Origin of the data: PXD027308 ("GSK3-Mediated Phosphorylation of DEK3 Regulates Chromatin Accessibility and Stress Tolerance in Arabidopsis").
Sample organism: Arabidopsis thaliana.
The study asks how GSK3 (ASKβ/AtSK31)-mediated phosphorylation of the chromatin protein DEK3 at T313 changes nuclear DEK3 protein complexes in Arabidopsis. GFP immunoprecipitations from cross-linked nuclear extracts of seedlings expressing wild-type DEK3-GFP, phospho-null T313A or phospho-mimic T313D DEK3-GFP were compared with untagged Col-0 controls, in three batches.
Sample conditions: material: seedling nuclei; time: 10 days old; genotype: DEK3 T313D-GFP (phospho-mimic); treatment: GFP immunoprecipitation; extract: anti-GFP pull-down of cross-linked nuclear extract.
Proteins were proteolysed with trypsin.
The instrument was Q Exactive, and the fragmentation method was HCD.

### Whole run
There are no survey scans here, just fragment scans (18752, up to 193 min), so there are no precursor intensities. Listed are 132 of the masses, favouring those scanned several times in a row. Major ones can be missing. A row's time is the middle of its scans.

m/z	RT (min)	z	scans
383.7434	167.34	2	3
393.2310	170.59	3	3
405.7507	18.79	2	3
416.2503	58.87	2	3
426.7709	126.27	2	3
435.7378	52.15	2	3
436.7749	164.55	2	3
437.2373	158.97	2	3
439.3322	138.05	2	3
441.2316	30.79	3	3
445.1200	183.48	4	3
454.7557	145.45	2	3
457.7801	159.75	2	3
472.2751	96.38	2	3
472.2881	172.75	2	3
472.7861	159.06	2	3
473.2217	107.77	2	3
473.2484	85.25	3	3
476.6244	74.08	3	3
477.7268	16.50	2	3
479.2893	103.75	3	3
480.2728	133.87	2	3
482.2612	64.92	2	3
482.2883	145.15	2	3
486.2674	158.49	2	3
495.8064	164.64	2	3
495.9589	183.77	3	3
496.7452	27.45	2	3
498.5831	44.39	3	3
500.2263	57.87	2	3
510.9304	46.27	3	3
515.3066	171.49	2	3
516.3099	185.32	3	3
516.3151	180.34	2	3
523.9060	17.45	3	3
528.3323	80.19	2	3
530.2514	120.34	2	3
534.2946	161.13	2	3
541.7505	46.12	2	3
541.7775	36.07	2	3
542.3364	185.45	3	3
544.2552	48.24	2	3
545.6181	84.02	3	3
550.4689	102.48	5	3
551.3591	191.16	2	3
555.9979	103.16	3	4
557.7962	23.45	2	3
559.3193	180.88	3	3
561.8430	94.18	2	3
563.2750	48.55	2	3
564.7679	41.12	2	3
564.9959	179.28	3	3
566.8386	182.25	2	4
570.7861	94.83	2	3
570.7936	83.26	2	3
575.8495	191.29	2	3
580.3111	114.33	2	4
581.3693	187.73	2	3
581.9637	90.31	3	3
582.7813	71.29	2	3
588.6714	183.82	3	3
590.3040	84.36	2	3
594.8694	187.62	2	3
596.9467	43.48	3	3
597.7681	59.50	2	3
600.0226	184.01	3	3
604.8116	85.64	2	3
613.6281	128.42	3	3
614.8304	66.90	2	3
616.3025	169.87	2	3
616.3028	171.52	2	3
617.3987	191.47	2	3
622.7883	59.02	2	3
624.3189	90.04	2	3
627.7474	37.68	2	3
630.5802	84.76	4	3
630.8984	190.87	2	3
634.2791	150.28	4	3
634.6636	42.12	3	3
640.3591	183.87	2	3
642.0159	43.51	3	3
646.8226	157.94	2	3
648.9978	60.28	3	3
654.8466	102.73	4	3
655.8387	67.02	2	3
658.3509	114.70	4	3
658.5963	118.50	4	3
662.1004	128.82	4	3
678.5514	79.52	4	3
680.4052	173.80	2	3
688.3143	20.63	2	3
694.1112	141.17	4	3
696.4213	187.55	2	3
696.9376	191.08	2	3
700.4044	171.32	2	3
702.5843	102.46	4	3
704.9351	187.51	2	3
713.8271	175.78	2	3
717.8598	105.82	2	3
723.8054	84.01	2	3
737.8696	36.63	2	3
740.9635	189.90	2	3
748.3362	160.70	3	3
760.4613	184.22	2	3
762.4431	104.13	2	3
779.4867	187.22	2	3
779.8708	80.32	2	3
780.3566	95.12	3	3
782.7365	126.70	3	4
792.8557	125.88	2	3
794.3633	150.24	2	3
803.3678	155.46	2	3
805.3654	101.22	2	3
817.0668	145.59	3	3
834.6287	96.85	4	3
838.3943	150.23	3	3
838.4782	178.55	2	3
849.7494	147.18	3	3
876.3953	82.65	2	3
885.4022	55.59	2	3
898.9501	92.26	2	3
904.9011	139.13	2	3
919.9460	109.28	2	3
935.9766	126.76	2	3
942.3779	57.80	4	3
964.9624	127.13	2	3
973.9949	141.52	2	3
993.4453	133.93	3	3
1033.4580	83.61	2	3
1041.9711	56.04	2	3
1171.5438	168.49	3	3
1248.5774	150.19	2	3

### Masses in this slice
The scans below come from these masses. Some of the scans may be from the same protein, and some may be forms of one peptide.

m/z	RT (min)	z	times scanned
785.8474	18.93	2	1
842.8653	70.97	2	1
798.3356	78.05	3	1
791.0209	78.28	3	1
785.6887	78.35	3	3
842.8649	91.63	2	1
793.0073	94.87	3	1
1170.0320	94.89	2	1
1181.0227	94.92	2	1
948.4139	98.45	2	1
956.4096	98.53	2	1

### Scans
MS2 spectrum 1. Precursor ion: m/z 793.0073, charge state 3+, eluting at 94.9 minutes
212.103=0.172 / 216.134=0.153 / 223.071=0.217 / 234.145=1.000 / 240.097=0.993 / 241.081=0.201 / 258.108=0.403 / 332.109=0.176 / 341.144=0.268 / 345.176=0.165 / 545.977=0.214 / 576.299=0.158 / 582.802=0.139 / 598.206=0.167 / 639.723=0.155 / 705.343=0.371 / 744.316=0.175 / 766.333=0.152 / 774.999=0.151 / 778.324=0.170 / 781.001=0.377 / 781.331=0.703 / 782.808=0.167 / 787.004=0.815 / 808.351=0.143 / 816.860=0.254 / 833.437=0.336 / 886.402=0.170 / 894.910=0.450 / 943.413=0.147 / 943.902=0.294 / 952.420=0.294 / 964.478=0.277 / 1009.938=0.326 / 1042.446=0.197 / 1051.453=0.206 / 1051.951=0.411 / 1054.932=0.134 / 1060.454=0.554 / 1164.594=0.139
Annotation:
| m/z | ion |
|---|---|
| 234.145 | y2+ |
| 576.299 | y5+ |
| 705.343 | y6+ |
| 833.437 | y7+ |
| 964.478 | y8+ |
| 1164.594 | y10+ |
| 582.802 | y10++ |
| 816.860 | y14++ |
| 894.910 | y16++ |
| 952.420 | y17++ |
| 1009.938 | y18++ |
| 258.108 | b2+ |
| 1060.454 | b10+ |
| 216.134 | y2-H2O+ |
| 345.176 | y3-H2O+ |
| 808.351 | y14-NH3++ |
| 886.402 | y16-NH3++ |
| 943.413 | y17-H2O++ |
| 943.902 | y17-NH3++ |
| 1051.453 | y19-H2O++ |
| 1051.951 | y19-NH3++ |
| 240.097 | b2-H2O+ |
| 241.081 | b2-NH3+ |
| 341.144 | b3-H2O+ |
| 787.004 | prec-H2O+++ |
| 332.109 | internal TDD |
Candidates, best first:
1) EQTDDGVSVEDTVMKENVESK with a potassium ion in place of a proton (+37.956 Da) (unlocalised)	0.90

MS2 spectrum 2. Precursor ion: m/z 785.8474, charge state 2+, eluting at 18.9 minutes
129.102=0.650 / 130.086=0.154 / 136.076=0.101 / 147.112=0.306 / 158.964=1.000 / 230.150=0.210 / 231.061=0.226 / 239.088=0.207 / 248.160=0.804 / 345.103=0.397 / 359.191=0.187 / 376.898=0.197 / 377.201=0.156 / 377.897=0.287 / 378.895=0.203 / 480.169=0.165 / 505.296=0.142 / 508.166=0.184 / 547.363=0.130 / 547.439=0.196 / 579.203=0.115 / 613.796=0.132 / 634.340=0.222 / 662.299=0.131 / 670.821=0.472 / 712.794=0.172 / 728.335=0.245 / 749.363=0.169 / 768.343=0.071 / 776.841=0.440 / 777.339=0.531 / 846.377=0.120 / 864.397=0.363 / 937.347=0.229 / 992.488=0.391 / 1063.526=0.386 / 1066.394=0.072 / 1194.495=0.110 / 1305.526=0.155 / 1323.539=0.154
Annotation:
| m/z | ion |
|---|---|
| 147.112 | y1+ |
| 248.160 | y2+ |
| 377.201 | y3+ |
| 505.296 | y4+ |
| 634.340 | y5+ |
| 749.363 | y6+ |
| 864.397 | y7+ |
| 992.488 | y8+ |
| 1063.526 | y9+ |
| 613.796 | y10++ |
| 670.821 | y11++ |
| 728.335 | y12++ |
| 231.061 | b2+ |
| 345.103 | b3+ |
| 508.166 | b4+ |
| 579.203 | b5+ |
| 937.347 | b8+ |
| 1066.394 | b9+ |
| 1194.495 | b10+ |
| 1323.539 | b11+ |
| 712.794 | b12++ |
| 129.102 | y1-H2O+ |
| 130.086 | y1-NH3+ |
| 230.150 | y2-H2O+ |
| 359.191 | y3-H2O+ |
| 846.377 | y7-H2O+ |
| 662.299 | y11-NH3++ |
| 1305.526 | b11-H2O+ |
| 480.169 | a4+ |
| 776.841 | prec-H2O++ |
| 777.339 | prec-NH3++ |
| 136.076 | imm Y |
Candidates, best first:
1) DN(+0.98)NYAKDDEKETK	0.99

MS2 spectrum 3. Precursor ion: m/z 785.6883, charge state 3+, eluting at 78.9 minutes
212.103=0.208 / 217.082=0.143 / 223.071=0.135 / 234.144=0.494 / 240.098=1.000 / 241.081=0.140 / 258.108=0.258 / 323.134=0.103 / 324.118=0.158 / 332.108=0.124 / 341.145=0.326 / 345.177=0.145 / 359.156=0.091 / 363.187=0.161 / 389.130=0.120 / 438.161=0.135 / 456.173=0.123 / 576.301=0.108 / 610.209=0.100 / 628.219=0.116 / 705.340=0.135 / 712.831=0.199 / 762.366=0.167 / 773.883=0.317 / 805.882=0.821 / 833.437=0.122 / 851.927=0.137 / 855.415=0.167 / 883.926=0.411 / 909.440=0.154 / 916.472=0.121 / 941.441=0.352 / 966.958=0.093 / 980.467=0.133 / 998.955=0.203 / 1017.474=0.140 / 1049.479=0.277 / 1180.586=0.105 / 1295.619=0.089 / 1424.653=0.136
Compared with scan 1, the neutral mass is about 21.96 Da lighter. Shared peaks include that scan's b2+, y2+, y5+, y6+ and y7+. Shifted by that mass, divided by the ion's charge: scan 1's y14++ to 805.882, y16++ to 883.926, y17++ to 941.441, y18++ to 998.955.
Annotation:
| m/z | ion |
|---|---|
| 234.144 | y2+ |
| 363.187 | y3+ |
| 576.301 | y5+ |
| 705.340 | y6+ |
| 833.437 | y7+ |
| 980.467 | y8+ |
| 1180.586 | y10+ |
| 1295.619 | y11+ |
| 1424.653 | y12+ |
| 712.831 | y12++ |
| 762.366 | y13++ |
| 805.882 | y14++ |
| 855.415 | y15++ |
| 883.926 | y16++ |
| 941.441 | y17++ |
| 998.955 | y18++ |
| 1049.479 | y19++ |
| 258.108 | b2+ |
| 359.156 | b3+ |
| 345.177 | y3-H2O+ |
| 916.472 | y8-CH4SO+ |
| 773.883 | y14-CH4SO++ |
| 851.927 | y16-CH4SO++ |
| 909.440 | y17-CH4SO++ |
| 966.958 | y18-CH4SO++ |
| 1017.474 | y19-CH4SO++ |
| 240.098 | b2-H2O+ |
| 241.081 | b2-NH3+ |
| 341.145 | b3-H2O+ |
| 456.173 | b4-H2O+ |
| 628.219 | b6-H2O+ |
| 217.082 | internal TD |
| 332.108 | internal TDD |
| 389.130 | internal TDDG |
Candidates, best first:
1) EQTDDGVSVEDTVM(+15.99)KENVESK	0.99

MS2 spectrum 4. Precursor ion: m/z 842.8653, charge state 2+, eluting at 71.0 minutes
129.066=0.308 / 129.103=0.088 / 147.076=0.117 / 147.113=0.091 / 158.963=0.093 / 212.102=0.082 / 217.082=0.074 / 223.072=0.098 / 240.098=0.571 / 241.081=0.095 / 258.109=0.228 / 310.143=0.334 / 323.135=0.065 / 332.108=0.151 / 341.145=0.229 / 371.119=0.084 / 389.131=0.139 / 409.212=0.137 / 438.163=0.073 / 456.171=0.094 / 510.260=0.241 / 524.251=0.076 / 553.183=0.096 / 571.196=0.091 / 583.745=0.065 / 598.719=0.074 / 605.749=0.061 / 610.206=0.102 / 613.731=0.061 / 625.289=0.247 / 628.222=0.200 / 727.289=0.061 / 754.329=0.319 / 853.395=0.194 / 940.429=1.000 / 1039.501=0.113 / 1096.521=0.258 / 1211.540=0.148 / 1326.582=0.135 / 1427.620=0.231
Against scan 3, the neutral mass is about 670.33 Da lighter. Recurring here: that scan's b2+. Shifted by that mass: scan 3's y8+ to 310.143 (y2+ here), y10+ to 510.260 (y4+ here), y11+ to 625.289 (y5+ here), y12+ to 754.329 (y6+ here).
Annotation:
| m/z | ion |
|---|---|
| 147.113 | y1+ |
| 310.143 | y2+ |
| 409.212 | y3+ |
| 510.260 | y4+ |
| 625.289 | y5+ |
| 754.329 | y6+ |
| 853.395 | y7+ |
| 940.429 | y8+ |
| 1039.501 | y9+ |
| 1096.521 | y10+ |
| 1211.540 | y11+ |
| 1326.582 | y12+ |
| 1427.620 | y13+ |
| 258.109 | b2+ |
| 129.103 | y1-H2O+ |
| 240.098 | b2-H2O+ |
| 241.081 | b2-NH3+ |
| 341.145 | b3-H2O+ |
| 456.171 | b4-H2O+ |
| 571.196 | b5-H2O+ |
| 628.222 | b6-H2O+ |
| 727.289 | b7-H2O+ |
| 217.082 | internal TD |
| 332.108 | internal TDD |
| 389.131 | internal TDDG |
Candidates, best first:
1) EQTDDGVSVEDTVM(+31.99)K	0.90

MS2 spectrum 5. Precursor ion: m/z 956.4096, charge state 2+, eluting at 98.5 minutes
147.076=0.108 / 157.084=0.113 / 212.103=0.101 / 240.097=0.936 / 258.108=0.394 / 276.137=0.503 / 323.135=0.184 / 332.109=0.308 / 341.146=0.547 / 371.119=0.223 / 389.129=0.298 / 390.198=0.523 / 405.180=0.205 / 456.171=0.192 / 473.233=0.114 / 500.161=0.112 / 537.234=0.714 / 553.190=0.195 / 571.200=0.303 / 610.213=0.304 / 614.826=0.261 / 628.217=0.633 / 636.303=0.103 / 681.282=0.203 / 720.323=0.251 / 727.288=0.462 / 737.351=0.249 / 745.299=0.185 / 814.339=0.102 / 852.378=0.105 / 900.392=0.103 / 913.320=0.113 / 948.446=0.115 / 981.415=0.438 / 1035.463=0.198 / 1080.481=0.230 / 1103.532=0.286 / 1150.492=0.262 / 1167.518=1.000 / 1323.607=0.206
Compared with scan 3, the neutral mass is about 443.24 Da lighter. Recurring here: that scan's b2+. Moved by the same mass: that scan's y7+ to 390.198 (y3+ here), y8+ to 537.234 (y4+ here), y10+ to 737.351 (y6+ here), y11+ to 852.378 (y7+ here), y12+ to 981.415 (y8+ here).
Annotation:
| m/z | ion |
|---|---|
| 390.198 | y3+ |
| 537.234 | y4+ |
| 636.303 | y5+ |
| 737.351 | y6+ |
| 852.378 | y7+ |
| 981.415 | y8+ |
| 1080.481 | y9+ |
| 1167.518 | y10+ |
| 1323.607 | y12+ |
| 258.108 | b2+ |
| 745.299 | b7+ |
| 473.233 | y4-CH4SO+ |
| 720.323 | y6-NH3+ |
| 1150.492 | y10-NH3+ |
| 240.097 | b2-H2O+ |
| 341.146 | b3-H2O+ |
| 456.171 | b4-H2O+ |
| 571.200 | b5-H2O+ |
| 628.217 | b6-H2O+ |
| 727.288 | b7-H2O+ |
| 276.137 | internal M(+15.99)K |
| 332.109 | internal TDD |
| 389.129 | internal TDDG |
| 405.180 | internal M(+15.99)KE |
Candidates, best first:
1) EQTDDGVSVEDTVM(+15.99)KEN	0.99

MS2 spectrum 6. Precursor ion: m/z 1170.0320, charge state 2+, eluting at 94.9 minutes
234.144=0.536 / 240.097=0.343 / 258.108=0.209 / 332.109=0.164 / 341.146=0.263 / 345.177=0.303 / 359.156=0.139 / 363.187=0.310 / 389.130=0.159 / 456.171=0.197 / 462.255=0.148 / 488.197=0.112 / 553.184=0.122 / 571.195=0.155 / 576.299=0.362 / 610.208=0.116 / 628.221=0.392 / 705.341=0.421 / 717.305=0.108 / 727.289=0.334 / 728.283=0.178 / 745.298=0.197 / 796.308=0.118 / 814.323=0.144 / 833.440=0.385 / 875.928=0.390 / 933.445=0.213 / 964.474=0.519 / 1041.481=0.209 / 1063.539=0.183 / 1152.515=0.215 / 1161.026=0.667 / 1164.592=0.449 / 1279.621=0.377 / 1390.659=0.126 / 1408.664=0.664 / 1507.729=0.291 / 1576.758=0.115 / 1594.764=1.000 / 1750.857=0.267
Relative to scan 3, this peptide measures about 15.99 Da lighter. The peaks in common include scan 3's b2+, b3+, y2+, y3+, y5+, y6+ and y7+. Moved by the same mass, divided by the ion's charge: that scan's y8+ to 964.474, y10+ to 1164.592, y11+ to 1279.621, y12+ to 1408.664, y16++ to 875.928.
Annotation:
| m/z | ion |
|---|---|
| 234.144 | y2+ |
| 363.187 | y3+ |
| 462.255 | y4+ |
| 576.299 | y5+ |
| 705.341 | y6+ |
| 833.440 | y7+ |
| 964.474 | y8+ |
| 1063.539 | y9+ |
| 1164.592 | y10+ |
| 1279.621 | y11+ |
| 1408.664 | y12+ |
| 1507.729 | y13+ |
| 1594.764 | y14+ |
| 1750.857 | y16+ |
| 875.928 | y16++ |
| 933.445 | y17++ |
| 1041.481 | y19++ |
| 258.108 | b2+ |
| 359.156 | b3+ |
| 745.298 | b7+ |
| 345.177 | y3-H2O+ |
| 1390.659 | y12-H2O+ |
| 1576.758 | y14-H2O+ |
| 240.097 | b2-H2O+ |
| 341.146 | b3-H2O+ |
| 456.171 | b4-H2O+ |
| 571.195 | b5-H2O+ |
| 628.221 | b6-H2O+ |
| 727.289 | b7-H2O+ |
| 814.323 | b8-H2O+ |
| 717.305 | a7+ |
| 1161.026 | prec-H2O++ |
| 332.109 | internal TDD |
| 389.130 | internal TDDG |
Candidates, best first:
1) EQTDDGVSVEDTVMKENVESK	0.99

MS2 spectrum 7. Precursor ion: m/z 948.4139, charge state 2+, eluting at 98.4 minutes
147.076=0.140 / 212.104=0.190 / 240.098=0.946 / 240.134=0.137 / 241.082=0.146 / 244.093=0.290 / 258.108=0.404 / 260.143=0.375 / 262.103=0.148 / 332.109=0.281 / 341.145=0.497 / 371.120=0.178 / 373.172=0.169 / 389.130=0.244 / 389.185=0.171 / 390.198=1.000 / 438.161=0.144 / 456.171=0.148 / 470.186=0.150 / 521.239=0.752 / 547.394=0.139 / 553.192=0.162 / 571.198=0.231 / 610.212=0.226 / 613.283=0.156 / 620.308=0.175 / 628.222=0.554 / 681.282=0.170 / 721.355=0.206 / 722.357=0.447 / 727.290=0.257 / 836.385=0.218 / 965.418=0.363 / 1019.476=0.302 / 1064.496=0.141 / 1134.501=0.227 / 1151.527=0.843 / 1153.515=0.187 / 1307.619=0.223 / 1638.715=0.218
Relative to scan 5, the neutral mass is about 15.99 Da lighter. Recurring here: scan 5's b2+ and y3+. Shifted by that mass: scan 5's y4+ to 521.239, y5+ to 620.308, y6+ to 721.355, y7+ to 836.385, y8+ to 965.418.
Annotation:
| m/z | ion |
|---|---|
| 262.103 | y2+ |
| 390.198 | y3+ |
| 521.239 | y4+ |
| 620.308 | y5+ |
| 721.355 | y6+ |
| 836.385 | y7+ |
| 965.418 | y8+ |
| 1064.496 | y9+ |
| 1151.527 | y10+ |
| 1307.619 | y12+ |
| 1638.715 | y15+ |
| 258.108 | b2+ |
| 244.093 | y2-H2O+ |
| 373.172 | y3-NH3+ |
| 1134.501 | y10-NH3+ |
| 240.098 | b2-H2O+ |
| 241.082 | b2-NH3+ |
| 341.145 | b3-H2O+ |
| 456.171 | b4-H2O+ |
| 571.198 | b5-H2O+ |
| 628.222 | b6-H2O+ |
| 727.290 | b7-H2O+ |
| 260.143 | internal MK |
| 332.109 | internal TDD |
| 389.130 | internal TDDG |
| 389.185 | internal MKE |
Candidates, best first:
1) EQTDDGVSVEDTVMKEN	0.99

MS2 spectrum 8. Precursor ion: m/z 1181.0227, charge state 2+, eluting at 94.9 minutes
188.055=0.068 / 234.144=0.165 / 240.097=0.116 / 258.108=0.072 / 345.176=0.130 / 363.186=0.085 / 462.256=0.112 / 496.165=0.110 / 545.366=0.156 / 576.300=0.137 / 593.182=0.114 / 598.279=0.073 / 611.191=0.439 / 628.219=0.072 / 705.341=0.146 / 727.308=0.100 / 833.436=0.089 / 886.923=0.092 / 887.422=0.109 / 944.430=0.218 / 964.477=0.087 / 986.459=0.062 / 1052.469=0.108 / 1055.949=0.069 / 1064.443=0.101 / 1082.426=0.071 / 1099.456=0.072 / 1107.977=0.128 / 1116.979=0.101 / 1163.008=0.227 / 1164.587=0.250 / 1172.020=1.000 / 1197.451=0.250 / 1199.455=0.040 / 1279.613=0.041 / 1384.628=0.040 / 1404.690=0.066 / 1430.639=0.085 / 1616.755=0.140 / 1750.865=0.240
Compared with scan 6, the neutral mass is about 21.98 Da heavier. Recurring here: scan 6's y4+, y5+, y6+, y7+, y8+, y10+, y11+ and y16+. Shifted by that mass, divided by the ion's charge: scan 6's y19++ to 1052.469.
Annotation:
| m/z | ion |
|---|---|
| 234.144 | y2+ |
| 363.186 | y3+ |
| 462.256 | y4+ |
| 576.300 | y5+ |
| 705.341 | y6+ |
| 833.436 | y7+ |
| 964.477 | y8+ |
| 1164.587 | y10+ |
| 1279.613 | y11+ |
| 1750.865 | y16+ |
| 1052.469 | y19++ |
| 258.108 | b2+ |
| 496.165 | b4+ |
| 611.191 | b5+ |
| 1082.426 | b10+ |
| 1197.451 | b11+ |
| 1064.443 | b19++ |
| 1107.977 | b20++ |
| 345.176 | y3-H2O+ |
| 240.097 | b2-H2O+ |
| 593.182 | b5-H2O+ |
| 1055.949 | b19-NH3++ |
| 1099.456 | b20-NH3++ |
| 1172.020 | prec-H2O++ |
Candidates, best first:
1) EQTDDGVSVEDTVMKENVESK, carrying a sodium ion in place of a proton (+21.982 Da) at an undetermined site	0.90

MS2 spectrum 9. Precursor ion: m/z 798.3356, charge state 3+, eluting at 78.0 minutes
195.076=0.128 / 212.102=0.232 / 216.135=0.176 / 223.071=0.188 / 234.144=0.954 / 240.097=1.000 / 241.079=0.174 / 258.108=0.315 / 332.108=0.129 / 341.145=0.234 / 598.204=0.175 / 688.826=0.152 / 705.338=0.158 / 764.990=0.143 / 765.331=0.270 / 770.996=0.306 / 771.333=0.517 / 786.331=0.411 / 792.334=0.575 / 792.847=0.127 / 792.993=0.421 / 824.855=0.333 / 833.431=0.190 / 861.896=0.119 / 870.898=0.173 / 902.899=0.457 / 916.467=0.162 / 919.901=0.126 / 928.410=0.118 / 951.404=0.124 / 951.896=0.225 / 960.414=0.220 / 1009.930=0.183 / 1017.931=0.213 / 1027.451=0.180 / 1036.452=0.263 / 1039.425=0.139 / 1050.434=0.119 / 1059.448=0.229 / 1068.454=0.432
Annotation:
| m/z | ion |
|---|---|
| 234.144 | y2+ |
| 705.338 | y6+ |
| 833.431 | y7+ |
| 824.855 | y14++ |
| 902.899 | y16++ |
| 960.414 | y17++ |
| 1017.931 | y18++ |
| 1068.454 | y19++ |
| 258.108 | b2+ |
| 216.135 | y2-H2O+ |
| 916.467 | y8-CH4SO+ |
| 870.898 | y16-CH4SO++ |
| 928.410 | y17-CH4SO++ |
| 951.404 | y17-H2O++ |
| 951.896 | y17-NH3++ |
| 1036.452 | y19-CH4SO++ |
| 1059.448 | y19-H2O++ |
| 240.097 | b2-H2O+ |
| 241.079 | b2-NH3+ |
| 341.145 | b3-H2O+ |
| 792.334 | prec-H2O+++ |
| 332.108 | internal TDD |
Candidates, best first:
1) EQTDDGVSVEDTVM(+15.99)KENVESK with a calcium ion in place of two protons (+37.947 Da) (unlocalised)	0.40

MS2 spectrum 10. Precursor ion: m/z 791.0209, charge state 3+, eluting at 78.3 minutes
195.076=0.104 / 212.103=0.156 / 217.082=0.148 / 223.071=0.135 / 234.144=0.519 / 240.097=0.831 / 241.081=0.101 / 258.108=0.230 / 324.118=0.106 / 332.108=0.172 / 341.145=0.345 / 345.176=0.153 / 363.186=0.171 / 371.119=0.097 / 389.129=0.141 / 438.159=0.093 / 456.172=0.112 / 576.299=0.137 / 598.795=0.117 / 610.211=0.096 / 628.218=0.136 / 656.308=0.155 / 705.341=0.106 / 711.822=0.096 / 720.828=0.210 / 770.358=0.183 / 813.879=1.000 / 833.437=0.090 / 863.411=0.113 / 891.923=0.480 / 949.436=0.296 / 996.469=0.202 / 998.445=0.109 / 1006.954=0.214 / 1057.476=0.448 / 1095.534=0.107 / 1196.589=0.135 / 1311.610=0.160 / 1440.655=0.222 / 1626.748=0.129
Relative to scan 6, this peptide measures about 31.99 Da heavier. Shared peaks include scan 6's b2+, y2+, y3+, y5+, y6+ and y7+. Moved by the same mass: scan 6's y8+ to 996.469, y9+ to 1095.534, y10+ to 1196.589, y11+ to 1311.610, y12+ to 1440.655.
Annotation:
| m/z | ion |
|---|---|
| 234.144 | y2+ |
| 363.186 | y3+ |
| 576.299 | y5+ |
| 705.341 | y6+ |
| 833.437 | y7+ |
| 996.469 | y8+ |
| 1095.534 | y9+ |
| 1196.589 | y10+ |
| 598.795 | y10++ |
| 1311.610 | y11+ |
| 656.308 | y11++ |
| 1440.655 | y12+ |
| 720.828 | y12++ |
| 770.358 | y13++ |
| 1626.748 | y14+ |
| 813.879 | y14++ |
| 863.411 | y15++ |
| 891.923 | y16++ |
| 949.436 | y17++ |
| 1006.954 | y18++ |
| 1057.476 | y19++ |
| 258.108 | b2+ |
| 345.176 | y3-H2O+ |
| 711.822 | y12-H2O++ |
| 998.445 | y18-NH3++ |
| 240.097 | b2-H2O+ |
| 241.081 | b2-NH3+ |
| 341.145 | b3-H2O+ |
| 456.172 | b4-H2O+ |
| 628.218 | b6-H2O+ |
| 217.082 | internal TD |
| 332.108 | internal TDD |
| 389.129 | internal TDDG |
Candidates, best first:
1) EQTDDGVSVEDTVM(+31.99)KENVESK	0.90

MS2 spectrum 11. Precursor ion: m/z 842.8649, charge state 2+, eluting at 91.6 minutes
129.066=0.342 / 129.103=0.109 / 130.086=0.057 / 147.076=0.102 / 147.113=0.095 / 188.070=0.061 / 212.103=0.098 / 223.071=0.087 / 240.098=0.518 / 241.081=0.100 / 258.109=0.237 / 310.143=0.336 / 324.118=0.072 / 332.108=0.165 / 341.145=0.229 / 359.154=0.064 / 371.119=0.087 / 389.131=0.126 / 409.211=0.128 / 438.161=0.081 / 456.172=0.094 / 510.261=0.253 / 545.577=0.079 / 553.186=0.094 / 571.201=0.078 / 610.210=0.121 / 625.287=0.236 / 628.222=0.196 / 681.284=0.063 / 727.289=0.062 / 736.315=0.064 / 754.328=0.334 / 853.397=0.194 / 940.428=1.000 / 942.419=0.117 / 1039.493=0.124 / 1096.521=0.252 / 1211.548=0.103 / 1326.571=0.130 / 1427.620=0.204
Same precursor as scan 4, but 21 min later. Recurring here: scan 4's y6+, y7+, y8+, y9+, y10+, y11+, y12+ and y13+.
Annotation:
| m/z | ion |
|---|---|
| 147.113 | y1+ |
| 310.143 | y2+ |
| 409.211 | y3+ |
| 510.261 | y4+ |
| 625.287 | y5+ |
| 754.328 | y6+ |
| 853.397 | y7+ |
| 940.428 | y8+ |
| 1039.493 | y9+ |
| 1096.521 | y10+ |
| 1211.548 | y11+ |
| 1326.571 | y12+ |
| 1427.620 | y13+ |
| 258.109 | b2+ |
| 359.154 | b3+ |
| 129.103 | y1-H2O+ |
| 130.086 | y1-NH3+ |
| 736.315 | y6-H2O+ |
| 240.098 | b2-H2O+ |
| 241.081 | b2-NH3+ |
| 341.145 | b3-H2O+ |
| 456.172 | b4-H2O+ |
| 571.201 | b5-H2O+ |
| 628.222 | b6-H2O+ |
| 727.289 | b7-H2O+ |
| 332.108 | internal TDD |
| 389.131 | internal TDDG |
Candidates, best first:
1) EQTDDGVSVEDTVM(+31.99)K	0.90

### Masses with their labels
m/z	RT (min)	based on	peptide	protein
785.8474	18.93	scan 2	DN(+0.98)NYAKDDEKETK	DEK3
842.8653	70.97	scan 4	EQTDDGVSVEDTVM(+31.99)K	DEK3
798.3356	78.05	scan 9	EQTDDGVSVEDTVM(+15.99)KENVESK plus a calcium ion in place of two protons (+37.947 Da), site not determined (only a guess)	DEK3, if the peptide is right
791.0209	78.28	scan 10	EQTDDGVSVEDTVM(+31.99)KENVESK	DEK3
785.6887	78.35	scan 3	EQTDDGVSVEDTVM(+15.99)KENVESK	DEK3
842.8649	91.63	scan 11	EQTDDGVSVEDTVM(+31.99)K	DEK3
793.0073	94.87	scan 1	EQTDDGVSVEDTVMKENVESK + a potassium ion in place of a proton (+37.956 Da) (site open)	DEK3
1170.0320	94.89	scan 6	EQTDDGVSVEDTVMKENVESK	DEK3
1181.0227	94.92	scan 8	EQTDDGVSVEDTVMKENVESK with a sodium ion in place of a proton (+21.982 Da); the site is not settled	DEK3
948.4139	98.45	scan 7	EQTDDGVSVEDTVMKEN	DEK3
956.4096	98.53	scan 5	EQTDDGVSVEDTVM(+15.99)KEN	DEK3

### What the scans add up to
- Scans 1, 2, 3, 4, 5, 6, 7, 8, 10 and 11: 4 peptides of DEK domain-containing chromatin-associated protein 3 (DEK3, Q9SUA1). These scans cover residues 113-146 of its 763 residues. Scan 9 may belong here too.